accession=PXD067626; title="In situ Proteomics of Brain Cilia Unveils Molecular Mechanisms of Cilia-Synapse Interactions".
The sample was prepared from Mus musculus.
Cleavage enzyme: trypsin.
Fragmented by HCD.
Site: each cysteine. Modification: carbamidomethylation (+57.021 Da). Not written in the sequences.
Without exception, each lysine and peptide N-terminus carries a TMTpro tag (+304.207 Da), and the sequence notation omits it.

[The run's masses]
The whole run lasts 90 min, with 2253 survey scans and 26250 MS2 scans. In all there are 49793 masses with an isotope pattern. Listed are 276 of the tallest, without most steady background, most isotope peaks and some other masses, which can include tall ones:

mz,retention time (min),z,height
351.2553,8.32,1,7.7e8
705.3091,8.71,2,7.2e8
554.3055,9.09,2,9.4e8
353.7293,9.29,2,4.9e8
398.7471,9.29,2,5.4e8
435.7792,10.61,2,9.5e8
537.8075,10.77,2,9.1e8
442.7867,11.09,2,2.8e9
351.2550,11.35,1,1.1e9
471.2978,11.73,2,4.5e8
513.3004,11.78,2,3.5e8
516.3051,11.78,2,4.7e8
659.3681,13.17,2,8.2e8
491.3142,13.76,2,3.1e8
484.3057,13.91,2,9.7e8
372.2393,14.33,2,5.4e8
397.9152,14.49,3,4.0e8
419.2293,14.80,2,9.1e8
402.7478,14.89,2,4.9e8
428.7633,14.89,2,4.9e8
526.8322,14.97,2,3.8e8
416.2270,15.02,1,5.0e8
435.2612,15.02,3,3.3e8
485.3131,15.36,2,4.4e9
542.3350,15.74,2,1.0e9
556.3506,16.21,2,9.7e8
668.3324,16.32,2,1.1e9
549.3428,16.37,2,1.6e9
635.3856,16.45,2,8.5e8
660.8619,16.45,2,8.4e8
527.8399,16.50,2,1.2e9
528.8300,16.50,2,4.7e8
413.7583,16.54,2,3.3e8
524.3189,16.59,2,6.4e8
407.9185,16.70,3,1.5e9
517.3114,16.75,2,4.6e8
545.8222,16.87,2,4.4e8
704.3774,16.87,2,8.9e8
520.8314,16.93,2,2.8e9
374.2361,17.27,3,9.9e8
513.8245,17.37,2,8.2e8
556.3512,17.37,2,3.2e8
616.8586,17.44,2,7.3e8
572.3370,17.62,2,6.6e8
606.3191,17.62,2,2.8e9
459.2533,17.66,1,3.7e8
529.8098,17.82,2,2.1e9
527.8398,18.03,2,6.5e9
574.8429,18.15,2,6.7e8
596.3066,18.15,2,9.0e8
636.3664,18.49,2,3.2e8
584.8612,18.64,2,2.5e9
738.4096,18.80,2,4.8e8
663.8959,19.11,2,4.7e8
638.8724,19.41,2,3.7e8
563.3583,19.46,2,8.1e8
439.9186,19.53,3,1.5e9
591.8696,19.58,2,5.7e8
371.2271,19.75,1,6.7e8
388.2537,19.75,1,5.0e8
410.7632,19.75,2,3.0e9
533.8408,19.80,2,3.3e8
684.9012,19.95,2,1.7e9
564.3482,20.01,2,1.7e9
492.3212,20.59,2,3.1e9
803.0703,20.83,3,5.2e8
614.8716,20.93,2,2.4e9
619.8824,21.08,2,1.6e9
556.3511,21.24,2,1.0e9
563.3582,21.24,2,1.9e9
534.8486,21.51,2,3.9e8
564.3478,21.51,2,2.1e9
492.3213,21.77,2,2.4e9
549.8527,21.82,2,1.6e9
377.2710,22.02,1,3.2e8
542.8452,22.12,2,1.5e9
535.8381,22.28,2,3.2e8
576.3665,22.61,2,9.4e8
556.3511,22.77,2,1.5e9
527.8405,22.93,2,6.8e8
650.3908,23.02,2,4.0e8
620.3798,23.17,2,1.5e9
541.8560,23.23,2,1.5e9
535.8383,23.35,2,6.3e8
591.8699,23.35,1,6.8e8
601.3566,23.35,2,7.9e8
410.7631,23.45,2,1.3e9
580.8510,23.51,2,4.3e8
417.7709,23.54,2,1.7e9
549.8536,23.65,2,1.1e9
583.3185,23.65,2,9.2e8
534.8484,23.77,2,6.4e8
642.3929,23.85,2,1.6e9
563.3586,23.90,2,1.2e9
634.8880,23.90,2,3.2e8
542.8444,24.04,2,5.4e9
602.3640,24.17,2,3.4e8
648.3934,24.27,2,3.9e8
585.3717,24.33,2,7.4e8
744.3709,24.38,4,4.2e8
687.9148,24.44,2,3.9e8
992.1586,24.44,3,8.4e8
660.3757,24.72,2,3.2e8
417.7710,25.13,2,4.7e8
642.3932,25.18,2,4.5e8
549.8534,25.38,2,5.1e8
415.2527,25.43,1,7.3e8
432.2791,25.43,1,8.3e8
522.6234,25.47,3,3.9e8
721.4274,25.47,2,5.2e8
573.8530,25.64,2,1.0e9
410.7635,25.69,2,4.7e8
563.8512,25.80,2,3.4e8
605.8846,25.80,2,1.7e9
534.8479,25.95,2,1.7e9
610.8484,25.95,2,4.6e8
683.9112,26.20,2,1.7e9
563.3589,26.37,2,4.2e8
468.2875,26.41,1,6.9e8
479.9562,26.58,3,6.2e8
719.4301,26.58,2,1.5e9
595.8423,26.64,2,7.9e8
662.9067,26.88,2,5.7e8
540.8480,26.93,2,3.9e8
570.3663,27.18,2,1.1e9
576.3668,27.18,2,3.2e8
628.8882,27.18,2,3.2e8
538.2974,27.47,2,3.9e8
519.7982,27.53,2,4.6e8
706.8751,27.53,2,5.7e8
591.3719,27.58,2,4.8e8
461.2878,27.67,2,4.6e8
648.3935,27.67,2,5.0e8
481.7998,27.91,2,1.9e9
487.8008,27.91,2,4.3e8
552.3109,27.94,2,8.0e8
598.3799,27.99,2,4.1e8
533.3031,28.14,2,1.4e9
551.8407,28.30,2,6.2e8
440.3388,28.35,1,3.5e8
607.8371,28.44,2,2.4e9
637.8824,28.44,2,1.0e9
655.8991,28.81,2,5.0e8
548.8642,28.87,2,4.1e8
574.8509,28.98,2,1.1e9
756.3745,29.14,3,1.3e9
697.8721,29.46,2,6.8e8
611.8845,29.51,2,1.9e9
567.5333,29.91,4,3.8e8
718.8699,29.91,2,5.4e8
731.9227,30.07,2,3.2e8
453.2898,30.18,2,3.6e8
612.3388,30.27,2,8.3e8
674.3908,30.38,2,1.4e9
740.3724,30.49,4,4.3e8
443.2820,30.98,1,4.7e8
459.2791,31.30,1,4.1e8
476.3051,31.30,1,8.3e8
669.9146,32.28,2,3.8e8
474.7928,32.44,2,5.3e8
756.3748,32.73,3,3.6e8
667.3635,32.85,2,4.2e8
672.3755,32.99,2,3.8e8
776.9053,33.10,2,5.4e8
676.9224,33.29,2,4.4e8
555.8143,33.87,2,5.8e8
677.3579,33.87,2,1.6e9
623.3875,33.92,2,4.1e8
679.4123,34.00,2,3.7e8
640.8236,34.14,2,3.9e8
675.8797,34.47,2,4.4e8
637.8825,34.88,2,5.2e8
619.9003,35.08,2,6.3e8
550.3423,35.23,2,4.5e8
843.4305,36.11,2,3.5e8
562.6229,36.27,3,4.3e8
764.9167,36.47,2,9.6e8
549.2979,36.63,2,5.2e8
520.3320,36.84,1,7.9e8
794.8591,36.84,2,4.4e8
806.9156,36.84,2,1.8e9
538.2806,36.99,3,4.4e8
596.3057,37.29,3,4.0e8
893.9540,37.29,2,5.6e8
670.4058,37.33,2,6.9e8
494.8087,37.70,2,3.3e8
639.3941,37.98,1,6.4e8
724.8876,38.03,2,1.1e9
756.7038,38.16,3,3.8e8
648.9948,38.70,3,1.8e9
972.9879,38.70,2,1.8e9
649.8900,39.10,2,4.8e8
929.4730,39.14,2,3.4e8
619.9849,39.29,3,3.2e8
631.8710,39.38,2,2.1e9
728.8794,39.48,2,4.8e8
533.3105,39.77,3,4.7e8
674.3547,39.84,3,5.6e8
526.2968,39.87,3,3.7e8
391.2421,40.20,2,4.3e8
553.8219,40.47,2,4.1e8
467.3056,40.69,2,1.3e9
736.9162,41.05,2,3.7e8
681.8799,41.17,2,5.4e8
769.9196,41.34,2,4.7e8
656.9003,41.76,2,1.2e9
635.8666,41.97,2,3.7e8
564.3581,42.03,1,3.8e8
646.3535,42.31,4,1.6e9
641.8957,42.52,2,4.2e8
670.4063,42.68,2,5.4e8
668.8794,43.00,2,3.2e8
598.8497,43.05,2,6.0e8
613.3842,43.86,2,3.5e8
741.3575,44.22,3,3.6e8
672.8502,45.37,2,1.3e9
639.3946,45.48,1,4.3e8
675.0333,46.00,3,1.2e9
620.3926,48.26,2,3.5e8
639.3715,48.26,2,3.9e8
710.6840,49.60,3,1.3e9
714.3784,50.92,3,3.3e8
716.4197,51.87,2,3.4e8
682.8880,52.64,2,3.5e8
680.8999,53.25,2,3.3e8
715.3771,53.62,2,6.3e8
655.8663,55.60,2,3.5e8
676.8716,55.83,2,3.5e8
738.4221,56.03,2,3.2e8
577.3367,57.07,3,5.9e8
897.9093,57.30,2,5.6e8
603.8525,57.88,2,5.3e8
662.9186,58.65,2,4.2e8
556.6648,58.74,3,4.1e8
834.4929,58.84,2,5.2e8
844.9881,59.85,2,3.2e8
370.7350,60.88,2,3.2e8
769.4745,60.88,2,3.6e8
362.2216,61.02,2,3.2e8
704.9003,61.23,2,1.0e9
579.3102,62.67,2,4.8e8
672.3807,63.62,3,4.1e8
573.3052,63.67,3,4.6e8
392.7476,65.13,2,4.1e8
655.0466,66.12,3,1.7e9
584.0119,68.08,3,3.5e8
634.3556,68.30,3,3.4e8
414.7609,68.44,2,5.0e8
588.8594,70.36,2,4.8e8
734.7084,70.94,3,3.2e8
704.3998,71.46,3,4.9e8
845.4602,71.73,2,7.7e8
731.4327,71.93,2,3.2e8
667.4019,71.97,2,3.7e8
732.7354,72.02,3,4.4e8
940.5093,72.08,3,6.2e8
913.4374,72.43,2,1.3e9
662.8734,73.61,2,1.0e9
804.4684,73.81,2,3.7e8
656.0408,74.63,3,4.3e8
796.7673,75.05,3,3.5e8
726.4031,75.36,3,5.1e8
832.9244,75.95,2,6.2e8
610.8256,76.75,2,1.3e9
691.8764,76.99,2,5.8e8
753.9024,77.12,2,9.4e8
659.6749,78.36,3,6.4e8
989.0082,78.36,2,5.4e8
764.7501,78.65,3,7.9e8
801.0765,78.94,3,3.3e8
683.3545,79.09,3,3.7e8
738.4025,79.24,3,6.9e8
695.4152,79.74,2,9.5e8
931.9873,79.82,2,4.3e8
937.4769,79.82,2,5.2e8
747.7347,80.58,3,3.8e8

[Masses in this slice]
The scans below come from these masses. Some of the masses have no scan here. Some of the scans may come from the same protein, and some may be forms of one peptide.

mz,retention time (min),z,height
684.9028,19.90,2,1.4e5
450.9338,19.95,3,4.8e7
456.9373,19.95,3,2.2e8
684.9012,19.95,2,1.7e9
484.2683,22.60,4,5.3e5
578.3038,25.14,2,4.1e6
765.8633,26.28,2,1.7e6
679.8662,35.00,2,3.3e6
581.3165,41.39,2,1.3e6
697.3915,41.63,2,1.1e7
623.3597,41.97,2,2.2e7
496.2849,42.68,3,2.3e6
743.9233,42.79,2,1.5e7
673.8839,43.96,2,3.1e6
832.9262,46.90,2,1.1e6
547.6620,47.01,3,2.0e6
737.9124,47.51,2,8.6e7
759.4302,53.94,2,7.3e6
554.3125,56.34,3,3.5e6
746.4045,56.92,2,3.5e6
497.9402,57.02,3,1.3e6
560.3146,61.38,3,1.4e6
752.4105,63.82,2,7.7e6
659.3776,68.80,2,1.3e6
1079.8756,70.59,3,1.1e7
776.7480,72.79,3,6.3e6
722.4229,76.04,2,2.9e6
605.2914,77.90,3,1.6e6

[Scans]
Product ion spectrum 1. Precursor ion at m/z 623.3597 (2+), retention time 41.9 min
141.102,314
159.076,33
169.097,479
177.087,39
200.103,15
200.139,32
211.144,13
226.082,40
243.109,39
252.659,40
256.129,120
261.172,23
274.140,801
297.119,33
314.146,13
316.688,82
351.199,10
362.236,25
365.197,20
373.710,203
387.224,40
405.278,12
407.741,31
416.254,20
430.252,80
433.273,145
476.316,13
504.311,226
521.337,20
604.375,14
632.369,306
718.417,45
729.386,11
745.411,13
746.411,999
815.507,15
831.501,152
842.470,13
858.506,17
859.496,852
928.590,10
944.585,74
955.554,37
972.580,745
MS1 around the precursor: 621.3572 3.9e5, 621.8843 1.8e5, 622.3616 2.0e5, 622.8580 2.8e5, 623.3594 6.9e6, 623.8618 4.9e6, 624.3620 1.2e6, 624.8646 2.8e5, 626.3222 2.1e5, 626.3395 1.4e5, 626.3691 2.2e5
Matches:
- GAAQNIIPAS, 99%
Source protein: Glyceraldehyde-3-phosphate dehydrogenase (Gapdh, P16858)
Peak assignments:
* 141.10 = int PA-CO
* 159.08 = y2-H2O
* 169.10 = int PA
* 177.09 = y2
* 200.10 = int AQ
* 211.14 = int IP
* 243.11 = int QN
* 256.13 = y3-H2O
* 274.14 = y3
* 314.15 = int AQN
* 362.24 = b1
* 387.22 = y4
* 405.28 = a2
* 433.27 = b2
* 476.32 = a3
* 504.31 = b3
* 604.38 = a4
* 632.37 = b4
* 718.42 = a5
* 729.39 = b5-NH3
* 746.41 = b5
* 831.50 = a6
* 842.47 = b6-NH3
* 859.50 = b6
* 944.59 = a7
* 955.55 = b7-NH3
* 972.58 = b7

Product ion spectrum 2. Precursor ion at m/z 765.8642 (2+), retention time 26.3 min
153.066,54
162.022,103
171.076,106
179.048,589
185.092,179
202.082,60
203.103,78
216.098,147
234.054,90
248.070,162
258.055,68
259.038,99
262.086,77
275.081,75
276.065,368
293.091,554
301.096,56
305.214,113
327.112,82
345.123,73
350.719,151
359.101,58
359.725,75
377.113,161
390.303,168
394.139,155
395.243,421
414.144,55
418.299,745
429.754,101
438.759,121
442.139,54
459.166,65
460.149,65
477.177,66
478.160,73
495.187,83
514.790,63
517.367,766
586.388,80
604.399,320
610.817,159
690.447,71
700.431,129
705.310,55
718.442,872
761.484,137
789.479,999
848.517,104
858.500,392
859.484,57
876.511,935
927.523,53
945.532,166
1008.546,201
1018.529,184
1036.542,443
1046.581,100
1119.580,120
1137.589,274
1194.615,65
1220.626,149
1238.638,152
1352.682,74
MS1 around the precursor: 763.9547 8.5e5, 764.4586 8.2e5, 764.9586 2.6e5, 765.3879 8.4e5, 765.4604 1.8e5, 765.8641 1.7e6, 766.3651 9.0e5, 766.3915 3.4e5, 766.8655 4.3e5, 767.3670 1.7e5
Matches:
- IVSNASCTTNC, 99%
Source protein: Glyceraldehyde-3-phosphate dehydrogenase (Gapdh, P16858) (or a close relative)
Peak assignments:
* 179.05 = y1
* 185.09 = int TT-H2O
* 202.08 = int SN
* 203.10 = int TT
* 216.10 = int TN
* 248.07 = int SC
* 262.09 = int CT
* 275.08 = y2-H2O
* 276.07 = y2-NH3
* 293.09 = y2
* 305.21 = whole tag
* 377.11 = y3-NH3
* 390.30 = a1
* 394.14 = y3
* 418.30 = b1
* 477.18 = y4-H2O
* 478.16 = y4-NH3
* 495.19 = y4
* 517.37 = b2
* 586.39 = b3-H2O
* 604.40 = b3
* 690.45 = a4
* 700.43 = b4-H2O
* 718.44 = b4
* 761.48 = a5
* 789.48 = b5
* 848.52 = a6
* 858.50 = b6-H2O
* 859.48 = b6-NH3
* 876.51 = b6
* 1008.55 = a7
* 1018.53 = b7-H2O
* 1036.54 = b7
* 1119.58 = b8-H2O
* 1137.59 = b8
* 1220.63 = b9-H2O
* 1238.64 = b9
* 1352.68 = b10

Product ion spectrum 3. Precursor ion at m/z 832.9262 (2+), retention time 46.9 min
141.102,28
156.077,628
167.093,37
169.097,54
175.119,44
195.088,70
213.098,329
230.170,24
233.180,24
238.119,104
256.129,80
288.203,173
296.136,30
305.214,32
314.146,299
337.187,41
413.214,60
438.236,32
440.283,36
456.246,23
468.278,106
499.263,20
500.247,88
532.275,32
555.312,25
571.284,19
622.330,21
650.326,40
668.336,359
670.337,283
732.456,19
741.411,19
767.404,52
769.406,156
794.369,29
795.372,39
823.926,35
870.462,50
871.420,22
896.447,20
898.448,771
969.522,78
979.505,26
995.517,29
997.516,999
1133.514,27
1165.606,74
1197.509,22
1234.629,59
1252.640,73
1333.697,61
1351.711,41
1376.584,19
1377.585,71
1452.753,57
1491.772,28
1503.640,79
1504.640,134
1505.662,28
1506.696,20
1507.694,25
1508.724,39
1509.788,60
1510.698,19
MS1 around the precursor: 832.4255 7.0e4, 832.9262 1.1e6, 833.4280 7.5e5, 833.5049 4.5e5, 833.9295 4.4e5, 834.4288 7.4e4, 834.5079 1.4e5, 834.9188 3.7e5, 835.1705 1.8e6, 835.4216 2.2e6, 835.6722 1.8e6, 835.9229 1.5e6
Matches:
- YSDVEVPASVTGH, 99%
Source protein: Alpha-adducin (Add1, Q9QYC0)
Peak assignments:
* 141.10 = int PA-CO
* 156.08 = y1
* 169.10 = int PA
* 195.09 = y2-H2O
* 213.10 = y2
* 238.12 = int PAS-H2O
* 256.13 = int PAS
* 296.14 = y3-H2O
* 305.21 = whole tag
* 314.15 = y3
* 413.21 = y4
* 440.28 = a1
* 456.25 = int PASVT
* 468.28 = b1
* 500.25 = y5
* 555.31 = b2
* 571.28 = y6
* 650.33 = y7-H2O
* 668.34 = y7
* 670.34 = b3
* 741.41 = a4
* 767.40 = y8
* 769.41 = b4
* 823.93 = p-H2O++
* 896.45 = y9
* 898.45 = b5
* 969.52 = a6
* 979.51 = b6-H2O
* 995.52 = y10
* 997.52 = b6
* 1165.61 = b8
* 1234.63 = b9-H2O
* 1252.64 = b9
* 1333.70 = b10-H2O
* 1351.71 = b10
* 1452.75 = b11
* 1491.77 = b12-H2O
* 1509.79 = b12

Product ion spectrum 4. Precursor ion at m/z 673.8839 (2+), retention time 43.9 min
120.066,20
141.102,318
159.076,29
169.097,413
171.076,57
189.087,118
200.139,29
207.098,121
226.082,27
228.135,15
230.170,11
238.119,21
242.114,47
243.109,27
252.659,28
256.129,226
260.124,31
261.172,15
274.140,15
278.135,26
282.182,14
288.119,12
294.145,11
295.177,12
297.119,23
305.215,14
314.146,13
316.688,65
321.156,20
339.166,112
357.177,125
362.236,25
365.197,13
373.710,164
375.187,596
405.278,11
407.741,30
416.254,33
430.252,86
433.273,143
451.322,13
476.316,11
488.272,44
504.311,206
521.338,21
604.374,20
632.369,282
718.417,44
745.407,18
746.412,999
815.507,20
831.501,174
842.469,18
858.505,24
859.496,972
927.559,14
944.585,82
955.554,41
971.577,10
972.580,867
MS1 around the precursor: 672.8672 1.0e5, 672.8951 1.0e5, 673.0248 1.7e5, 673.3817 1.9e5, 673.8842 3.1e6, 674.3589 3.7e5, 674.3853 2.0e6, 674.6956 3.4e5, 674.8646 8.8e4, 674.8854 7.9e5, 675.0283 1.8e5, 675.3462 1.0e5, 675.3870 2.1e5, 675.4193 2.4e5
Against scan 1, the neutral mass is about 101.05 Da heavier. Recurring here: scan 1's b1, b2, b3, b4, b5, b6 and b7. Shifted by that mass: scan 1's y2 to 278.14 (y3 here), y3 to 375.19 (y4 here), y4 to 488.27 (y5 here).
Matches:
- GAAQNIIPAST, 99%
Source protein: Glyceraldehyde-3-phosphate dehydrogenase (Gapdh, P16858)
Peak assignments:
* 120.07 = y1
* 141.10 = int PA-CO
* 159.08 = int AS
* 169.10 = int PA
* 189.09 = y2-H2O
* 200.14 = int NI-CO
* 207.10 = y2
* 228.14 = int NI
* 238.12 = int PAS-H2O
* 243.11 = int QN
* 256.13 = int PAS
* 260.12 = y3-H2O
* 278.14 = y3
* 282.18 = int IPA
* 305.22 = whole tag
* 314.15 = int AQN
* 357.18 = y4-H2O
* 362.24 = b1
* 375.19 = y4
* 405.28 = a2
* 433.27 = b2
* 476.32 = a3
* 488.27 = y5
* 504.31 = b3
* 604.37 = a4
* 632.37 = b4
* 718.42 = a5
* 746.41 = b5
* 831.50 = a6
* 842.47 = b6-NH3
* 859.50 = b6
* 944.59 = a7
* 955.55 = b7-NH3
* 972.58 = b7

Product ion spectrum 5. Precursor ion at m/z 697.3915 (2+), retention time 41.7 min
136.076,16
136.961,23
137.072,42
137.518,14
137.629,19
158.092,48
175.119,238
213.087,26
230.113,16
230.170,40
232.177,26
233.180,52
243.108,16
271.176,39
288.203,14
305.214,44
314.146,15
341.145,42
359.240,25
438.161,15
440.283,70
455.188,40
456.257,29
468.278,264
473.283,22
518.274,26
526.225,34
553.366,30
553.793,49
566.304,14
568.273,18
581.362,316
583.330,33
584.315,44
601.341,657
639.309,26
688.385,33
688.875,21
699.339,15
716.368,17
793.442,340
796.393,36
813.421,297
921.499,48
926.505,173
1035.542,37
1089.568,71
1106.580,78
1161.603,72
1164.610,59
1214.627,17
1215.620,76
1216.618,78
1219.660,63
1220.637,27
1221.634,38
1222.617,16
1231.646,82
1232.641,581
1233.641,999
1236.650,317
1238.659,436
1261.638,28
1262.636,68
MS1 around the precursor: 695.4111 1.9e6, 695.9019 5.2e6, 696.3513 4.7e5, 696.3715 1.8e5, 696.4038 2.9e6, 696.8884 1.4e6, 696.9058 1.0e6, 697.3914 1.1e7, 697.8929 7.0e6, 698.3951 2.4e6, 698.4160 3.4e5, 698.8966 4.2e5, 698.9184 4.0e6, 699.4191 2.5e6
Matches:
- YLPDQNALR, 99%
Source protein: Protein diaphanous homolog 2 (Diaph2, O70566)
Peak assignments:
* 136.08 = immonium Y
* 158.09 = y1-NH3
* 175.12 = y1
* 213.09 = int PD
* 243.11 = int QN
* 271.18 = y2-NH3
* 288.20 = y2
* 305.21 = whole tag
* 314.15 = int QNA
* 341.15 = int PDQ
* 359.24 = y3
* 440.28 = a1
* 455.19 = int PDQN
* 456.26 = y4-NH3
* 468.28 = b1
* 473.28 = y4
* 526.23 = int PDQNA
* 553.37 = a2
* 581.36 = b2
* 584.32 = y5-NH3
* 601.34 = y5
* 639.31 = int PDQNAL
* 688.39 = p-H2O++
* 688.88 = p-NH3++
* 699.34 = y6-NH3
* 716.37 = y6
* 793.44 = b4
* 796.39 = y7-NH3
* 813.42 = y7
* 921.50 = b5
* 926.51 = y8
* 1035.54 = b6
* 1106.58 = b7
* 1219.66 = b8

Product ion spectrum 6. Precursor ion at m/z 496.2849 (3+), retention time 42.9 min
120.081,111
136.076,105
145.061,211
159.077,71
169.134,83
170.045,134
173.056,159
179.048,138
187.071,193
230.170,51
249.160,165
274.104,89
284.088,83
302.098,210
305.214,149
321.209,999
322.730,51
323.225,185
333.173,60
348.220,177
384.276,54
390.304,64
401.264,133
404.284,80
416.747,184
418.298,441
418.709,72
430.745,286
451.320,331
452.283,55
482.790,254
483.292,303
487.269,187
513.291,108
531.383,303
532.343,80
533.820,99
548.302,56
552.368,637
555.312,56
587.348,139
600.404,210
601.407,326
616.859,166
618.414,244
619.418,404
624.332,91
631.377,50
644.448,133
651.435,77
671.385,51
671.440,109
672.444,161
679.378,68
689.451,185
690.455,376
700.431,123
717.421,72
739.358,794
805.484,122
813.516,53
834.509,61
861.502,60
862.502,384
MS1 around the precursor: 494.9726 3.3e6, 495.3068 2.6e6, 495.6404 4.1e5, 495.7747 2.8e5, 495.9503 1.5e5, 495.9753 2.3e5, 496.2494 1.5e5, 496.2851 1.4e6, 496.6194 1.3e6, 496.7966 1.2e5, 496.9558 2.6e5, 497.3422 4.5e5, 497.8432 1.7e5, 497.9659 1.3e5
Matches:
- FGDDPVTK, 99%
Source protein: Acetyl-coenzyme A synthetase, cytoplasmic (Acss2, Q9QXG4)
Peak assignments:
* 120.08 = immonium F
* 305.21 = whole tag
* 451.32 = y1
* 452.28 = b1
* 552.37 = y2
* 624.33 = b3
* 651.44 = y3
* 739.36 = b4

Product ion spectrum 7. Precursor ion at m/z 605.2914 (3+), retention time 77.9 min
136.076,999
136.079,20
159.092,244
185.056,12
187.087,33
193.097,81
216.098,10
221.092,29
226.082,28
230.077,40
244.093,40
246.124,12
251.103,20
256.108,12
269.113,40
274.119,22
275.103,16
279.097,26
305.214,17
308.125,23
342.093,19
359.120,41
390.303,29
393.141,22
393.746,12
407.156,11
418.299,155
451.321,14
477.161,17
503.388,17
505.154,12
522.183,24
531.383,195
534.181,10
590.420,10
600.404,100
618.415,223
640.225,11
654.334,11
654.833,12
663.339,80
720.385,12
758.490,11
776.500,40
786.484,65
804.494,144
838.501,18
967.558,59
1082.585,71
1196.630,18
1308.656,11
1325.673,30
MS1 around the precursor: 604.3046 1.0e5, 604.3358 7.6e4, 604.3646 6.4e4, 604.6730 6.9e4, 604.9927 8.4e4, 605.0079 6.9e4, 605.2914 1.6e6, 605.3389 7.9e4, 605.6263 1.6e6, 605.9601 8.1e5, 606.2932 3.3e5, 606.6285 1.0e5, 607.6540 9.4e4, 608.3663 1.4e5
Matches:
- LISWYDNEYGYS, 99%
Source protein: Glyceraldehyde-3-phosphate dehydrogenase (Gapdh, P16858)
Peak assignments:
* 136.08 = immonium Y
* 159.09 = immonium W
* 193.10 = int YG-CO
* 216.10 = int NE-CO
* 221.09 = int YG
* 226.08 = int NE-H2O
* 230.08 = int DN
* 244.09 = int NE
* 246.12 = int SW-CO
* 251.10 = y2-H2O
* 256.11 = int SW-H2O
* 269.11 = y2
* 274.12 = int SW
* 279.10 = int YD
* 305.21 = whole tag
* 308.13 = y3-H2O
* 359.12 = int DNE
* 390.30 = a1
* 393.14 = int YDN
* 407.16 = int NEY
* 418.30 = b1
* 503.39 = a2
* 522.18 = int YDNE
* 531.38 = b2
* 590.42 = a3
* 600.40 = b3-H2O
* 618.42 = b3
* 776.50 = a4
* 786.48 = b4-H2O
* 804.49 = b4
* 967.56 = b5
* 1082.59 = b6
* 1196.63 = b7
* 1308.66 = b8-NH3
* 1325.67 = b8

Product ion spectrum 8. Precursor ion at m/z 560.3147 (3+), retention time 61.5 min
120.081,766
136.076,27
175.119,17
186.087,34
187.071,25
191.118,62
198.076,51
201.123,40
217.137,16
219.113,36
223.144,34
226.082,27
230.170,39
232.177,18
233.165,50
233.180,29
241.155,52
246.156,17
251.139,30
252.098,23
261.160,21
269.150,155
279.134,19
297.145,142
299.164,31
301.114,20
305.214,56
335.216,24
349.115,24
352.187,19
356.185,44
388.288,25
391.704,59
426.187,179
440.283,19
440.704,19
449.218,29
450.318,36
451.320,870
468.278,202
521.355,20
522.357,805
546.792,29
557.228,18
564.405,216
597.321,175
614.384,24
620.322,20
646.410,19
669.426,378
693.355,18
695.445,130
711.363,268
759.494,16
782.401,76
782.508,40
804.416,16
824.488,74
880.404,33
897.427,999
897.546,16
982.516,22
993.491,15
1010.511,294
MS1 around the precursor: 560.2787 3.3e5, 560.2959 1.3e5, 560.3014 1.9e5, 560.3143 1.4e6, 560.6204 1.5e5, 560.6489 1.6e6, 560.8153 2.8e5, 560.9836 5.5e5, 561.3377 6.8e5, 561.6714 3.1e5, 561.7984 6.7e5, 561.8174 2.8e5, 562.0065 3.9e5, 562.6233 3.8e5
Matches:
- YENADLFAK, 99%
Source protein: Protein diaphanous homolog 2 (Diaph2, O70566)
Peak assignments:
* 120.08 = immonium F
* 136.08 = immonium Y
* 186.09 = int NA
* 187.07 = int AD
* 191.12 = int FA-CO
* 219.11 = int FA
* 233.17 = int LF-CO
* 261.16 = int LF
* 301.11 = int NAD
* 305.21 = whole tag
* 335.22 = y3++
* 440.28 = a1
* 451.32 = y1
* 468.28 = b1
* 522.36 = y2
* 597.32 = b2
* 669.43 = y3
* 693.36 = b3-H2O
* 711.36 = b3
* 782.40 = b4
* 782.51 = y4
* 880.40 = b5-NH3
* 897.43 = b5
* 982.52 = a6
* 993.49 = b6-NH3
* 1010.51 = b6

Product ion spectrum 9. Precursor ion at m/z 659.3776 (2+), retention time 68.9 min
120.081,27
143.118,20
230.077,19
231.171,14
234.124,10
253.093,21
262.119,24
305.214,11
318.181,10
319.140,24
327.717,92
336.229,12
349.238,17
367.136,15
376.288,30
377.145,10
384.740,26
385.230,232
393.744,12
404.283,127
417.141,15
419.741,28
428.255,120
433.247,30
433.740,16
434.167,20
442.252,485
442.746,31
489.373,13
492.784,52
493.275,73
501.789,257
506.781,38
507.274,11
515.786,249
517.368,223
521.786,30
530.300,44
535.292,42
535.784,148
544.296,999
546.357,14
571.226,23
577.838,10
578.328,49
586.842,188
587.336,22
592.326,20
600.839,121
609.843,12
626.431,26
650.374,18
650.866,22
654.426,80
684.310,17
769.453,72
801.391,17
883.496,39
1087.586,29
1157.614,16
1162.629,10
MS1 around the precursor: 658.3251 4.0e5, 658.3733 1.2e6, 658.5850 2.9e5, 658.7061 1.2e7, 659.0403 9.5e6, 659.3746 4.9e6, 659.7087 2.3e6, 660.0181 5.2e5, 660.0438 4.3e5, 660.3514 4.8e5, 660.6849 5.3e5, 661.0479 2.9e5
Matches:
- VIHDNFGIV, 99%
Source protein: Glyceraldehyde-3-phosphate dehydrogenase (Gapdh, P16858)
Peak assignments:
* 120.08 = immonium F
* 230.08 = int DN
* 231.17 = y2
* 234.12 = int NF-CO
* 253.09 = int HD
* 262.12 = int NF
* 305.21 = whole tag
* 318.18 = int FGI
* 319.14 = int NFG
* 367.14 = int HDN
* 376.29 = a1
* 377.15 = int DNF
* 385.23 = b4++
* 404.28 = b1
* 433.25 = b5-H2O++
* 433.74 = b5-NH3++
* 434.17 = int DNFG
* 442.25 = b5++
* 489.37 = a2
* 506.78 = b6-H2O++
* 507.27 = b6-NH3++
* 515.79 = b6++
* 517.37 = b2
* 535.29 = b7-H2O++
* 535.78 = b7-NH3++
* 544.30 = b7++
* 592.33 = b8-NH3++
* 600.84 = b8++
* 626.43 = a3
* 650.37 = p-H2O++
* 650.87 = p-NH3++
* 654.43 = b3
* 769.45 = b4
* 801.39 = y7
* 883.50 = b5
* 1087.59 = b7

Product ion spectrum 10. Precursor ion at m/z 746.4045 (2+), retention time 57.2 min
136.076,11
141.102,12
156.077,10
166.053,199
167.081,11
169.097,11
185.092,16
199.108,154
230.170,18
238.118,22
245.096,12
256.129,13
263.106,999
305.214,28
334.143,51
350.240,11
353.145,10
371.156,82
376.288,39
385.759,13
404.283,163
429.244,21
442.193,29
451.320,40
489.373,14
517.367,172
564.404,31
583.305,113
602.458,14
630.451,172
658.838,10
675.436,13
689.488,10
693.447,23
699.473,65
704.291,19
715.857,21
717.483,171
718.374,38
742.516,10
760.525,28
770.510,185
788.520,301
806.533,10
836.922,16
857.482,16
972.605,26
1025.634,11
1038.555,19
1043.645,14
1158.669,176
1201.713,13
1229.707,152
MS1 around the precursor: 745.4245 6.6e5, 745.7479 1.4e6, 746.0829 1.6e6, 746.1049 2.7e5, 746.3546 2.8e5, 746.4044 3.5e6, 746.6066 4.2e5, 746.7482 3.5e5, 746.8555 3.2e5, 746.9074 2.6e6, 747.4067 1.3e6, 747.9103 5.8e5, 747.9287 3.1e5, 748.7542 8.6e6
Matches:
- VIISAPSADAPM[+15.9949], 99%
Source protein: Glyceraldehyde-3-phosphate dehydrogenase (Gapdh, P16858)
Peak assignments:
* 141.10 = int AP-CO
* 166.05 = y1
* 167.08 = int PS-H2O
* 169.10 = int AP
* 185.09 = int PS
* 199.11 = y2-CH4SO
* 238.12 = int SAP-H2O
* 245.10 = y2-H2O
* 256.13 = int SAP
* 263.11 = y2
* 305.21 = whole tag
* 334.14 = y3
* 371.16 = int PSAD
* 376.29 = a1
* 404.28 = b1
* 442.19 = int PSADA
* 489.37 = a2
* 517.37 = b2
* 602.46 = a3
* 630.45 = b3
* 689.49 = a4
* 699.47 = b4-H2O
* 704.29 = y7
* 717.48 = b4
* 760.53 = a5
* 770.51 = b5-H2O
* 788.52 = b5
* 972.61 = b7
* 1025.63 = b8-H2O
* 1043.65 = b8
* 1158.67 = b9
* 1201.71 = a10
* 1229.71 = b10

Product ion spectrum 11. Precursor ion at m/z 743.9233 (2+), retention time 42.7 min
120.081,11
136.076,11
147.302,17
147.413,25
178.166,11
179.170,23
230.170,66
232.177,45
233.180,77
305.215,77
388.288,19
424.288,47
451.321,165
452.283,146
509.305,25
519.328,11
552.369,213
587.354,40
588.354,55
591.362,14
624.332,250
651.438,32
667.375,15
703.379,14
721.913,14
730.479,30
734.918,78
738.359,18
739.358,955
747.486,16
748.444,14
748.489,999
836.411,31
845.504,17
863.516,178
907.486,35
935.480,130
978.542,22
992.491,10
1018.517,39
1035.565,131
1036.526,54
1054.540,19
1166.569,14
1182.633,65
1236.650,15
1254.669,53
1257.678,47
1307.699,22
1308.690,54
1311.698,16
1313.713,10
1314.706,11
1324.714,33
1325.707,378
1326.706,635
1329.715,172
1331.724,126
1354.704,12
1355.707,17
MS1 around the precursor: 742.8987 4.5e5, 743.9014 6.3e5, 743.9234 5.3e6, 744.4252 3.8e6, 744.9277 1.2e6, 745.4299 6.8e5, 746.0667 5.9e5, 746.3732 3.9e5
Same neutral mass as scan 6, at another charge and at about the same time. Shared peaks include scan 6's b1, b3, b4, y1, y2 and y3.
Matches:
- FGDDPVTK, 99%
Source protein: Acetyl-coenzyme A synthetase, cytoplasmic (Acss2, Q9QXG4)
Peak assignments:
* 120.08 = immonium F
* 305.22 = whole tag
* 424.29 = a1
* 451.32 = y1
* 452.28 = b1
* 509.31 = b2
* 552.37 = y2
* 624.33 = b3
* 651.44 = y3
* 730.48 = y4-H2O
* 734.92 = p-H2O++
* 739.36 = b4
* 748.49 = y4
* 836.41 = b5
* 845.50 = y5-H2O
* 863.52 = y5
* 907.49 = a6
* 935.48 = b6
* 978.54 = y6
* 1018.52 = b7-H2O
* 1035.57 = y7
* 1036.53 = b7

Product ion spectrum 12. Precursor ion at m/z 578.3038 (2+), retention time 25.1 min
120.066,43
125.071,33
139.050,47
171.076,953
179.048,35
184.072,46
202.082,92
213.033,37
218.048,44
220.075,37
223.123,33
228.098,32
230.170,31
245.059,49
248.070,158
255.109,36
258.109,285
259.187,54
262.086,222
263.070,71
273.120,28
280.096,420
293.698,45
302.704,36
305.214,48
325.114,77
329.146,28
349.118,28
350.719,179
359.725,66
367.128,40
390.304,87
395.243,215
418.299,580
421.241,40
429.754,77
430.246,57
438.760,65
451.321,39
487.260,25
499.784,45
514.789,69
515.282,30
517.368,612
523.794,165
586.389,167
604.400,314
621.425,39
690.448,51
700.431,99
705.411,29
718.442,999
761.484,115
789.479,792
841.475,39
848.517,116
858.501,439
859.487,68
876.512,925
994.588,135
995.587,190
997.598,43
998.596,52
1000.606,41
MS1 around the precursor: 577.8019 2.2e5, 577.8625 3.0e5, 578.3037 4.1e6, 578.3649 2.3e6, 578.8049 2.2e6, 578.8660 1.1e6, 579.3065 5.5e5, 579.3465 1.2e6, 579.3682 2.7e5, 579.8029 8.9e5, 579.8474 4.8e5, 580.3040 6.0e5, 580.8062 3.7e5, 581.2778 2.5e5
Relative to scan 2, the neutral mass is about 375.12 Da lighter. Recurring here: scan 2's b1, b2, b3, b4, b5 and b6. Shifted by that mass: that scan's y4 to 120.07 (y1 here).
Matches:
- IVSNASCT, 99%
Source protein: Glyceraldehyde-3-phosphate dehydrogenase (Gapdh, P16858) (or a close relative)
Peak assignments:
* 120.07 = y1
* 184.07 = int SN-H2O
* 202.08 = int SN
* 220.08 = int SC-CO
* 248.07 = int SC
* 255.11 = int SNA-H2O
* 262.09 = y2-H2O
* 273.12 = int SNA
* 280.10 = y2
* 305.21 = whole tag
* 349.12 = y3-H2O
* 367.13 = y3
* 390.30 = a1
* 418.30 = b1
* 517.37 = b2
* 586.39 = b3-H2O
* 604.40 = b3
* 690.45 = a4
* 700.43 = b4-H2O
* 718.44 = b4
* 761.48 = a5
* 789.48 = b5
* 848.52 = a6
* 858.50 = b6-H2O
* 859.49 = b6-NH3
* 876.51 = b6

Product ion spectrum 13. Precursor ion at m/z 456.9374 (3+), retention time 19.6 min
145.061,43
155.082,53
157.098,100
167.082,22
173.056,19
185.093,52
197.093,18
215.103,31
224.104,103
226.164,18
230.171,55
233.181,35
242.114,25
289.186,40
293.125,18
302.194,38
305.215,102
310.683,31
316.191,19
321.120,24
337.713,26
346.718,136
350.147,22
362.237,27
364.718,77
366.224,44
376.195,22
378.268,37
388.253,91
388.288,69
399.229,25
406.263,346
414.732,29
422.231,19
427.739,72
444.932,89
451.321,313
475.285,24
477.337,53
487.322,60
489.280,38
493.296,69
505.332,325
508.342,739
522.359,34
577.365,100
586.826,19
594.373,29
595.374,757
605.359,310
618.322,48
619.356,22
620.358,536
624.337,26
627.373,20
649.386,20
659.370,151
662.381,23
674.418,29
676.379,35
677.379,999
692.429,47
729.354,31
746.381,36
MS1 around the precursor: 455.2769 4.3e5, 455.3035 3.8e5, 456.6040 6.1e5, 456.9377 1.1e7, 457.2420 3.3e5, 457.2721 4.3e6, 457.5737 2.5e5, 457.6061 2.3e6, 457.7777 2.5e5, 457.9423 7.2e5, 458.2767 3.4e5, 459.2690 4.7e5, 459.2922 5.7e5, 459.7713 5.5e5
Matches:
- TVDGPSGK, 99%
Source protein: Glyceraldehyde-3-phosphate dehydrogenase (Gapdh, P16858)
Peak assignments:
* 145.06 = int SG
* 155.08 = int GP
* 157.10 = int PS-CO
* 167.08 = int PS-H2O
* 173.06 = int DG
* 185.09 = int PS
* 215.10 = int VD
* 224.10 = int GPS-H2O
* 226.16 = y1++
* 242.11 = int GPS
* 289.19 = y3-H2O++
* 305.22 = whole tag
* 337.71 = y4-H2O++
* 346.72 = y4++
* 366.22 = y5-H2O++
* 378.27 = a1
* 406.26 = b1
* 451.32 = y1
* 477.34 = a2
* 487.32 = b2-H2O
* 505.33 = b2
* 508.34 = y2
* 577.37 = y3-H2O
* 595.37 = y3
* 620.36 = b3
* 649.39 = a4
* 659.37 = b4-H2O
* 674.42 = y4-H2O
* 677.38 = b4
* 692.43 = y4

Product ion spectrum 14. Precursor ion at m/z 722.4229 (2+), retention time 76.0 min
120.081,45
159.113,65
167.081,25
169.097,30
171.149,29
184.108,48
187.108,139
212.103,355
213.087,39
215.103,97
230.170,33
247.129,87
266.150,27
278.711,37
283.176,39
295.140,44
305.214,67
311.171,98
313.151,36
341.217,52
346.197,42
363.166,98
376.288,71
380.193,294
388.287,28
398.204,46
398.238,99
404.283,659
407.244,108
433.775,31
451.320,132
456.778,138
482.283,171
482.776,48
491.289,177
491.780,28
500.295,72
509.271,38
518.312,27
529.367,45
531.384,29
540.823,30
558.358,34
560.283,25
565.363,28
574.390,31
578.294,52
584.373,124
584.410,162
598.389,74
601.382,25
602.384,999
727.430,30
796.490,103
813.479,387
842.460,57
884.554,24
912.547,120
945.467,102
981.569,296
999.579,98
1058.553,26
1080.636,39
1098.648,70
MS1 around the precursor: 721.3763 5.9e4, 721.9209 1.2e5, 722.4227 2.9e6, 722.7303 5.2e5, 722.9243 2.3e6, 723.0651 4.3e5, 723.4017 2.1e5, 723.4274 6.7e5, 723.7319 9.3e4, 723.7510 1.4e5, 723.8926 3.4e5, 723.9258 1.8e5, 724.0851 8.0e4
Matches:
- VPTPNVSVVDL, 99%
Source protein: Glyceraldehyde-3-phosphate dehydrogenase (Gapdh, P16858) (or a close relative)
Peak assignments:
* 159.11 = int VS-CO
* 169.10 = int VS-H2O
* 184.11 = int PN-CO
* 187.11 = int VS
* 212.10 = int PN
* 215.10 = int VD
* 247.13 = y2
* 295.14 = int TPN-H2O
* 305.21 = whole tag
* 311.17 = int PNV
* 313.15 = int TPN
* 346.20 = y3
* 376.29 = a1
* 398.20 = int PNVS
* 404.28 = b1
* 509.27 = int PTPNV
* 574.39 = a3
* 584.37 = b3-H2O
* 602.38 = b3
* 813.48 = b5
* 842.46 = y8
* 884.55 = a6
* 912.55 = b6
* 981.57 = b7-H2O
* 999.58 = b7
* 1080.64 = b8-H2O
* 1098.65 = b8

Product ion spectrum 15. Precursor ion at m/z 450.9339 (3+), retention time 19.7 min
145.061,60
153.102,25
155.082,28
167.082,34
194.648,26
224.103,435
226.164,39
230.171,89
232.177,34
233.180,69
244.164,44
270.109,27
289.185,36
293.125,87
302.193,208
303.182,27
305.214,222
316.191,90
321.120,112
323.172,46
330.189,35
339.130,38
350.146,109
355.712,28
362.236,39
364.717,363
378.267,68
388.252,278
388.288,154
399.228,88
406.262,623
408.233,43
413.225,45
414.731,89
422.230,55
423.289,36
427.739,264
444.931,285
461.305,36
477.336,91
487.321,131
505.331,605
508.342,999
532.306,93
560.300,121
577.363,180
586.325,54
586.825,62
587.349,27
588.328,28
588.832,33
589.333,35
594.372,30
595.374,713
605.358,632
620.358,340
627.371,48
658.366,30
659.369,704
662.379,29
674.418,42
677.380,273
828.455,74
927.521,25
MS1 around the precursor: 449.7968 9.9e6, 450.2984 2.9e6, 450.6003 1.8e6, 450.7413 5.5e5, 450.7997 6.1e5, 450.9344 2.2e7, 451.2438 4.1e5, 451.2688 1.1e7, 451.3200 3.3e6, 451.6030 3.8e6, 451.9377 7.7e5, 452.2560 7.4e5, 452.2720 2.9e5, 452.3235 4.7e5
Compared with scan 13, this peptide measures about 18.01 Da lighter. Recurring here: that scan's b1, b2, b3, b4, y1++ and y2. Moved by the same mass: scan 13's y3 to 577.36, y4 to 674.42.
Matches:
- TVDGPS[-18.0106]GK, 65%
- TVD[-18.0106]GPSGK, 5%
The site of the modification is ambiguous.
Source protein: Glyceraldehyde-3-phosphate dehydrogenase (Gapdh, P16858), if the peptide is right
Peak assignments for the leading candidate:
* 155.08 = int GP
* 167.08 = int PS[-18.0106]
* 224.10 = int GPS[-18.0106]
* 226.16 = y1++
* 270.11 = int DGP
* 289.19 = y3++
* 305.21 = whole tag
* 339.13 = int DGPS[-18.0106]
* 378.27 = a1
* 406.26 = b1
* 414.73 = y6-H2O++
* 444.93 = p-H2O+++
* 477.34 = a2
* 487.32 = b2-H2O
* 505.33 = b2
* 508.34 = y2
* 577.36 = y3
* 620.36 = b3
* 659.37 = b4-H2O
* 674.42 = y4
* 677.38 = b4
* 828.46 = y6-H2O
* 927.52 = y7-H2O

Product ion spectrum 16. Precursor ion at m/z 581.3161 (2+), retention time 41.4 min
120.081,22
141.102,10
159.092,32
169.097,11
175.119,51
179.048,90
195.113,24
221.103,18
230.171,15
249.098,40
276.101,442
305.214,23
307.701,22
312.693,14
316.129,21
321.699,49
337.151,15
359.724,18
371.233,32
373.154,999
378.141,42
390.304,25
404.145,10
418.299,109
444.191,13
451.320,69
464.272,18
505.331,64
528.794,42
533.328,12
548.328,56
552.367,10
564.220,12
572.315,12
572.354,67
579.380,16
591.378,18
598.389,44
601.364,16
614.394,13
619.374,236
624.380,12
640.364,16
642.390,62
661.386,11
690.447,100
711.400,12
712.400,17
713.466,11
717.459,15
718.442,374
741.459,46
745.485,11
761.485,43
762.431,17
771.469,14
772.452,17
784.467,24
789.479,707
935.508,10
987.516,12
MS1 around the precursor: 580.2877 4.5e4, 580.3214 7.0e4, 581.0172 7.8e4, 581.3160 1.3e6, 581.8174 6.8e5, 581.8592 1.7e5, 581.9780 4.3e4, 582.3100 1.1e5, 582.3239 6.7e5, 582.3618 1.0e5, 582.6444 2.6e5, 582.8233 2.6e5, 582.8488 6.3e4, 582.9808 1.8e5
Matches:
- LSNVAPPC, 99%
Source protein: Microtubule-associated protein RP/EB family member 3 (Mapre3, Q6PER3)
Peak assignments:
* 141.10 = int AP-CO
* 169.10 = int AP
* 179.05 = y1
* 195.11 = int PP
* 276.10 = y2
* 305.21 = whole tag
* 373.15 = y3
* 390.30 = a1
* 418.30 = b1
* 444.19 = y4
* 505.33 = b2
* 572.32 = p-H2O++
* 591.38 = a3
* 601.36 = b3-H2O
* 619.37 = b3
* 690.45 = a4
* 718.44 = b4
* 761.49 = a5
* 771.47 = b5-H2O
* 772.45 = b5-NH3
* 789.48 = b5

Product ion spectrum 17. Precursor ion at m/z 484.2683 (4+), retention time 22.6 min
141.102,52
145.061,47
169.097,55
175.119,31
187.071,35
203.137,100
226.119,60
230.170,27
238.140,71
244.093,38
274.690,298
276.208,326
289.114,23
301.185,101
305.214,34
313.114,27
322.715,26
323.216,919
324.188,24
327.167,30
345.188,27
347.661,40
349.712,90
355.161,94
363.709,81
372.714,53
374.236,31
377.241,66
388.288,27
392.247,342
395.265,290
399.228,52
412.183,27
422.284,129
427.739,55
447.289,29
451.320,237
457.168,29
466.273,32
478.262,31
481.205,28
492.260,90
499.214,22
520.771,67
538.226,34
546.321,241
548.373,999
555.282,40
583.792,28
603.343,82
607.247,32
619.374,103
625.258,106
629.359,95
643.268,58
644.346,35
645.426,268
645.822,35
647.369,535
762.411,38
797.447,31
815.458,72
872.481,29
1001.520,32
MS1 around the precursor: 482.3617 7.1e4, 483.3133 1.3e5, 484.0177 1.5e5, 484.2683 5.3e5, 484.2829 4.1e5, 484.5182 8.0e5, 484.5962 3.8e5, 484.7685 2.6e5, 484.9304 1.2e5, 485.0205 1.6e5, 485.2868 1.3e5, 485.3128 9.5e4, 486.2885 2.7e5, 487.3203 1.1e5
Matches:
- SPGTPAGEGSGSPPK, 99%
Source protein: Alpha-adducin (Add1, Q9QYC0)
Peak assignments:
* 141.10 = int PA-CO
* 145.06 = int GS
* 169.10 = int PA
* 187.07 = int GE
* 226.12 = int PAG
* 244.09 = int GEG
* 274.69 = y2++
* 289.11 = int GSGS
* 305.21 = whole tag
* 323.22 = y3++
* 327.17 = int GTPA
* 355.16 = int PAGE
* 392.25 = b1
* 412.18 = int PAGEG
* 451.32 = y1
* 499.21 = int PAGEGS
* 546.32 = b3
* 548.37 = y2
* 619.37 = a4
* 629.36 = b4-H2O
* 644.35 = y11++
* 645.43 = y3
* 647.37 = b4
* 797.45 = b6-H2O
* 815.46 = b6
* 872.48 = b7
* 1001.52 = b8

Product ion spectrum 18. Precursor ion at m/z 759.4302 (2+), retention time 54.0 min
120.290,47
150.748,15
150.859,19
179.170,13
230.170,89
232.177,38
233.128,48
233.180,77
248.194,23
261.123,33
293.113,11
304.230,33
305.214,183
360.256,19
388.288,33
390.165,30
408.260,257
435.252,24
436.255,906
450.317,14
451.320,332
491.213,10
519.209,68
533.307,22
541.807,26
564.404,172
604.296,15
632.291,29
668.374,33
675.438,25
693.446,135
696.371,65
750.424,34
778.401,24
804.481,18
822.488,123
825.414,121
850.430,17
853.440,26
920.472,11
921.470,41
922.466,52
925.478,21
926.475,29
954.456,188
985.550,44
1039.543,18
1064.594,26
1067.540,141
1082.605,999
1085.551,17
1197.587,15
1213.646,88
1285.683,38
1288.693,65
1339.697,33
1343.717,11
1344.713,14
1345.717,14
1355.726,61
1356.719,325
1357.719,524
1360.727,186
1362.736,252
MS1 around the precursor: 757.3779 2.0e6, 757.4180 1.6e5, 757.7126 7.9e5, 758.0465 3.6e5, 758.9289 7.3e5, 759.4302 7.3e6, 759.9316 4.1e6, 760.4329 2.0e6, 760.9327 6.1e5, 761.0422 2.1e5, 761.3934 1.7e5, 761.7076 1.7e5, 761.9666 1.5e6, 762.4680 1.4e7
Matches:
- MPYEEIK, 99%
Source protein: Protein diaphanous homolog 2 (Diaph2, O70566)
Peak assignments:
* 233.13 = int PY-CO
* 261.12 = int PY
* 293.11 = int YE
* 305.21 = whole tag
* 390.17 = int PYE
* 408.26 = a1
* 436.26 = b1
* 451.32 = y1
* 519.21 = int PYEE
* 533.31 = b2
* 541.81 = y6++
* 564.40 = y2
* 632.29 = int PYEEI
* 668.37 = a3
* 675.44 = y3-H2O
* 693.45 = y3
* 696.37 = b3
* 750.42 = p-H2O++
* 804.48 = y4-H2O
* 822.49 = y4
* 825.41 = b4
* 954.46 = b5
* 985.55 = y5
* 1039.54 = a6
* 1064.59 = y6-H2O
* 1067.54 = b6
* 1082.61 = y6

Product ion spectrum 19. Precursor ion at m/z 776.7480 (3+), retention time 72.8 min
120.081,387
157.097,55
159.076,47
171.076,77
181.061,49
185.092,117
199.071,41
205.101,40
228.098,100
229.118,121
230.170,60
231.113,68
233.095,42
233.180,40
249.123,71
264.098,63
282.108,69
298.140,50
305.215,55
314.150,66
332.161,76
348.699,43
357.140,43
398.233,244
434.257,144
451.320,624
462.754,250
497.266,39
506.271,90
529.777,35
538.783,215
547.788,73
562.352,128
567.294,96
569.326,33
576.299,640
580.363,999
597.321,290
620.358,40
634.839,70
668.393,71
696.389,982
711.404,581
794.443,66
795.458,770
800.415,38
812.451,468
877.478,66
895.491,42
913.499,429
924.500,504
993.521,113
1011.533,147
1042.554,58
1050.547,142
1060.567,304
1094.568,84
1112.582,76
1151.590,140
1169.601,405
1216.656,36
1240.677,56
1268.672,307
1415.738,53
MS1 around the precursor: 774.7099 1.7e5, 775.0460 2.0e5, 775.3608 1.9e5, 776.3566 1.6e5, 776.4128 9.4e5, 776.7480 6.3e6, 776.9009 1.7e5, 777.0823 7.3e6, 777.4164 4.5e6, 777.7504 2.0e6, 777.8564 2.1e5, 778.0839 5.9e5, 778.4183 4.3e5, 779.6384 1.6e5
Matches:
- EYVVESTGVFTTMEK, 99%
Source protein: Glyceraldehyde-3-phosphate dehydrogenase (Gapdh, P16858)
Peak assignments:
* 120.08 = immonium F
* 157.10 = int GV
* 159.08 = int TG
* 205.10 = int TM-CO
* 229.12 = int VE
* 231.11 = int FT-H2O
* 233.10 = int TM
* 249.12 = int FT
* 305.22 = whole tag
* 434.26 = b1
* 451.32 = y1
* 562.35 = y2-H2O
* 569.33 = a2
* 580.36 = y2
* 597.32 = b2
* 668.39 = a3
* 696.39 = b3
* 711.40 = y3
* 794.44 = y4-H2O
* 795.46 = b4
* 812.45 = y4
* 895.49 = y5-H2O
* 913.50 = y5
* 924.50 = b5
* 993.52 = b6-H2O
* 1011.53 = b6
* 1042.55 = y6-H2O
* 1060.57 = y6
* 1094.57 = b7-H2O
* 1112.58 = b7
* 1151.59 = b8-H2O
* 1169.60 = b8
* 1216.66 = y8
* 1240.68 = a9
* 1268.67 = b9
* 1415.74 = b10

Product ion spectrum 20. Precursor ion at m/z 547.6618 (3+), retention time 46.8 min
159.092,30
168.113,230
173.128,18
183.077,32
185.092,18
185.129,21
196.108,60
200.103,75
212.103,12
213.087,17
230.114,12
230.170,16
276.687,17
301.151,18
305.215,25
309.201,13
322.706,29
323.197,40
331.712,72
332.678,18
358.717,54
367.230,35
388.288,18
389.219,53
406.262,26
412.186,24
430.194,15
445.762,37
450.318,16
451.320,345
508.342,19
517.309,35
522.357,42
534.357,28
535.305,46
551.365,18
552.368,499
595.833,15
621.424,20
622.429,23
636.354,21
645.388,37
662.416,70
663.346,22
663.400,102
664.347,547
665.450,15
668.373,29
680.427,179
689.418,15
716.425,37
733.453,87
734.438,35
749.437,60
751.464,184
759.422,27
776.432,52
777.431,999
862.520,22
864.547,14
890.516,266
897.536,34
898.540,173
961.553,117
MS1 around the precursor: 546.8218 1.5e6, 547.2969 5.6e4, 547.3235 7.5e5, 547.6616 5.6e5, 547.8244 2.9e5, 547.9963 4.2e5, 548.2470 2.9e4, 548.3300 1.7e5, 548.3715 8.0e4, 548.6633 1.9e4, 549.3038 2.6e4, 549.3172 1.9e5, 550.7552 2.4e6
Matches:
- TEELIAQTK, 99%
Source protein: Neurolysin, mitochondrial (Nln, Q91YP2)
Peak assignments:
* 185.13 = int IA
* 200.10 = int AQ
* 212.10 = int QT-H2O
* 230.11 = int QT
* 276.69 = y2++
* 301.15 = int AQT
* 305.22 = whole tag
* 331.71 = y3-H2O++
* 367.23 = y4-H2O++
* 406.26 = b1
* 451.32 = y1
* 534.36 = y2-H2O
* 535.31 = b2
* 552.37 = y2
* 636.35 = a3
* 662.42 = y3-H2O
* 663.40 = y3-NH3
* 664.35 = b3
* 680.43 = y3
* 733.45 = y4-H2O
* 734.44 = y4-NH3
* 749.44 = a4
* 751.46 = y4
* 759.42 = b4-H2O
* 777.43 = b4
* 862.52 = a5
* 864.55 = y5
* 890.52 = b5
* 961.55 = b6

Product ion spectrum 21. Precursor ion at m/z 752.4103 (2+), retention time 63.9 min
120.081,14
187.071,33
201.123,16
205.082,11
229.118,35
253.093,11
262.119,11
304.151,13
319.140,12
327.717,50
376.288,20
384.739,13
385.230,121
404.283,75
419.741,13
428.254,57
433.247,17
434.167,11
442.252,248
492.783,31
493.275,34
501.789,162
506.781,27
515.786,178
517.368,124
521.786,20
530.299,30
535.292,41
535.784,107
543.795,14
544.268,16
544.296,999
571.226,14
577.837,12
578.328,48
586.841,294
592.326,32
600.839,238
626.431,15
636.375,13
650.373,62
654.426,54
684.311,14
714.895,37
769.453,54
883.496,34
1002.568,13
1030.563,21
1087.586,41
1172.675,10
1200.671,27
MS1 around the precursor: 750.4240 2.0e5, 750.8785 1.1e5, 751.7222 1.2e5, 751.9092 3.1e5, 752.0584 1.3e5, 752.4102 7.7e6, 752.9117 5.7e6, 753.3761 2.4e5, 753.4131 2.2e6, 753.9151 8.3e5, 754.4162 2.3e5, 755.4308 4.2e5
Against scan 9, this peptide measures about 186.07 Da heavier. The peaks in common include that scan's b3, b4, b5, b5++, b6++, b7, b7++ and b8++.
Matches:
- VIHDNFGIVEG, 99%
Source protein: Glyceraldehyde-3-phosphate dehydrogenase (Gapdh, P16858)
Peak assignments:
* 120.08 = immonium F
* 187.07 = y2-H2O
* 201.12 = int VE-CO
* 205.08 = y2
* 229.12 = int VE
* 253.09 = int HD
* 262.12 = int NF
* 304.15 = y3
* 319.14 = int NFG
* 376.29 = a1
* 404.28 = b1
* 433.25 = b5-H2O++
* 434.17 = int DNFG
* 442.25 = b5++
* 506.78 = b6-H2O++
* 515.79 = b6++
* 517.37 = b2
* 535.29 = b7-H2O++
* 535.78 = b7-NH3++
* 544.30 = b7++
* 592.33 = b8-NH3++
* 600.84 = b8++
* 626.43 = a3
* 650.37 = b9++
* 654.43 = b3
* 714.90 = b10++
* 769.45 = b4
* 883.50 = b5
* 1002.57 = a6
* 1030.56 = b6
* 1087.59 = b7
* 1172.68 = a8
* 1200.67 = b8

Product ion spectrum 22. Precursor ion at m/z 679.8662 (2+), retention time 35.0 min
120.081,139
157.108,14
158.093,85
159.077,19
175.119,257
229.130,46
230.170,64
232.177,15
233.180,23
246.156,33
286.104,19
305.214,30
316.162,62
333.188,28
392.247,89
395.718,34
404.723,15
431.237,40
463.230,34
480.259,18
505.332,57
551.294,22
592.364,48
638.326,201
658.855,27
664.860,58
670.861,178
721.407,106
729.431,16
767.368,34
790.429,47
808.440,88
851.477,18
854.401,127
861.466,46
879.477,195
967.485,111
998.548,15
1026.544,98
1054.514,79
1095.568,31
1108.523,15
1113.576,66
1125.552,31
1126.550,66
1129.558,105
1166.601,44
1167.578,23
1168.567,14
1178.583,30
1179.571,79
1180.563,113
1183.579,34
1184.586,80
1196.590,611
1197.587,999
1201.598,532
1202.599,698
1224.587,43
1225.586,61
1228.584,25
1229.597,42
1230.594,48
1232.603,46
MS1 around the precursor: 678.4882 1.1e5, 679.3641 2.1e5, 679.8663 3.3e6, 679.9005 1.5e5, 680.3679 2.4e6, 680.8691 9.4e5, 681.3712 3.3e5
Matches:
- SISESAFSAR, 99%
Source protein: Glypican-4 (Gpc4, P51655)
Peak assignments:
* 120.08 = immonium F
* 157.11 = y1-H2O
* 158.09 = y1-NH3
* 175.12 = y1
* 229.13 = y2-NH3
* 246.16 = y2
* 305.21 = whole tag
* 316.16 = y3-NH3
* 333.19 = y3
* 392.25 = b1
* 463.23 = y4-NH3
* 480.26 = y4
* 505.33 = b2
* 551.29 = y5
* 592.36 = b3
* 638.33 = y6
* 670.86 = p-H2O++
* 721.41 = b4
* 767.37 = y7
* 790.43 = b5-H2O
* 808.44 = b5
* 851.48 = a6
* 854.40 = y8
* 861.47 = b6-H2O
* 879.48 = b6
* 967.49 = y9
* 998.55 = a7
* 1026.54 = b7
* 1095.57 = b8-H2O
* 1113.58 = b8
* 1166.60 = b9-H2O

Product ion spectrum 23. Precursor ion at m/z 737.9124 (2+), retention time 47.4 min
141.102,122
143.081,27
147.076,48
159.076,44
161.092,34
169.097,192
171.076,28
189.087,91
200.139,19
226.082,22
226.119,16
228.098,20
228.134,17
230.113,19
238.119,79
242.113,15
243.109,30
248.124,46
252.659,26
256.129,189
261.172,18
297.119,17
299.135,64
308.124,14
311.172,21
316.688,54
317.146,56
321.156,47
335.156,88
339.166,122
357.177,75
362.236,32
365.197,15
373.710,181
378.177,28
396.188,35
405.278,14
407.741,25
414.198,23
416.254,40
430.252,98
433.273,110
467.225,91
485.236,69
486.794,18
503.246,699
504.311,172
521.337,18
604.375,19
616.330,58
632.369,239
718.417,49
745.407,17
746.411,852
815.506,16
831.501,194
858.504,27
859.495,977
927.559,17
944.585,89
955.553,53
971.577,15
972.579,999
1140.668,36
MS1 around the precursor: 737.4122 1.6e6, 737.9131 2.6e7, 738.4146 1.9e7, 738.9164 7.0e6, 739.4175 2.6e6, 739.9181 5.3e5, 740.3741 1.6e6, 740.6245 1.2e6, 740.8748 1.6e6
Compared with scan 4, this peptide measures about 128.06 Da heavier. Shared peaks include scan 4's b1, b2, b3, b4, b5, b6 and b7. Moved by the same mass: scan 4's y1 to 248.12 (y3 here), y2 to 335.16 (y4 here), y4 to 503.25 (y6 here), y5 to 616.33 (y7 here).
Matches:
- GAAQNIIPASTGA, 99%
Source protein: Glyceraldehyde-3-phosphate dehydrogenase (Gapdh, P16858)
Peak assignments:
* 141.10 = int PA-CO
* 143.08 = int AA
* 147.08 = y2
* 159.08 = int AS
* 161.09 = int ST-CO
* 169.10 = int PA
* 171.08 = int ST-H2O
* 189.09 = int ST
* 200.14 = int NI-CO
* 228.13 = int NI
* 230.11 = y3-H2O
* 238.12 = int PAS-H2O
* 243.11 = int QN
* 248.12 = y3
* 256.13 = int PAS
* 317.15 = y4-H2O
* 335.16 = y4
* 357.18 = int PAST
* 362.24 = b1
* 405.28 = a2
* 414.20 = int PASTG
* 433.27 = b2
* 485.24 = y6-H2O
* 503.25 = y6
* 504.31 = b3
* 604.38 = a4
* 616.33 = y7
* 632.37 = b4
* 718.42 = a5
* 746.41 = b5
* 831.50 = a6
* 859.50 = b6
* 944.59 = a7
* 955.55 = b7-NH3
* 972.58 = b7
* 1140.67 = b9

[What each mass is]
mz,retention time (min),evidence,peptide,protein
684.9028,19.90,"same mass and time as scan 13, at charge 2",TVDGPSGK,Gapdh
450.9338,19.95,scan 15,TVDGPS[-18.0106]GK (uncertain),"Gapdh, if the peptide is right"
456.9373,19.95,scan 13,TVDGPSGK,Gapdh
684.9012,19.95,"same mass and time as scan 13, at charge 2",TVDGPSGK,Gapdh
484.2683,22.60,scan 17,SPGTPAGEGSGSPPK,Add1
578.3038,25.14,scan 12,IVSNASCT,Gapdh (or a close relative)
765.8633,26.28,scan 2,IVSNASCTTNC,Gapdh (or a close relative)
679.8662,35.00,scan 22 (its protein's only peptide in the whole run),SISESAFSAR,Gpc4 (rests on one peptide)
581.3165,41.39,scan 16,LSNVAPPC,Mapre3
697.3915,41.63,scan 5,YLPDQNALR,Diaph2
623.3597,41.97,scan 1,GAAQNIIPAS,Gapdh
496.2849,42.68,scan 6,FGDDPVTK,Acss2
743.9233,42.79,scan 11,FGDDPVTK,Acss2
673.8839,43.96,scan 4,GAAQNIIPAST,Gapdh
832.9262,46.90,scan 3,YSDVEVPASVTGH,Add1
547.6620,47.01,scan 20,TEELIAQTK,Nln
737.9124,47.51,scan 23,GAAQNIIPASTGA,Gapdh
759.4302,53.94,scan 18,MPYEEIK,Diaph2
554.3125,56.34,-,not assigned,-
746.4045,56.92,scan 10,VIISAPSADAPM[+15.9949],Gapdh
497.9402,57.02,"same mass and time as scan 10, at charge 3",VIISAPSADAPM[+15.9949],Gapdh
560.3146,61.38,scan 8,YENADLFAK,Diaph2
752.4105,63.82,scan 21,VIHDNFGIVEG,Gapdh
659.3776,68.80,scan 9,VIHDNFGIV,Gapdh
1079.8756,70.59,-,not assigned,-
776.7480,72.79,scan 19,EYVVESTGVFTTMEK,Gapdh
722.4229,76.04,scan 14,VPTPNVSVVDL,Gapdh (or a close relative)
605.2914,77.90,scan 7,LISWYDNEYGYS,Gapdh

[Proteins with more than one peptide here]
- Scans 1, 2, 4, 7, 9, 10, 12, 13, 14, 19, 21 and 23: 12 peptides of Glyceraldehyde-3-phosphate dehydrogenase (Gapdh, P16858). These scans cover residues 91-105, 117-128, 144-154, 161-171, 185-192, 199-211, 233-243 and 308-319 of its 333 residues. 3 of the peptides could also come from a close relative. Scan 15 may belong here too.
- Scans 3 and 17: 2 peptides of Alpha-adducin (Add1, Q9QYC0). These scans cover residues 355-369 and 407-419 of its 735 residues.
- Scans 5, 8 and 18: 3 peptides of Protein diaphanous homolog 2 (Diaph2, O70566). These scans cover residues 662-670, 723-729 and 751-759 of its 1098 residues.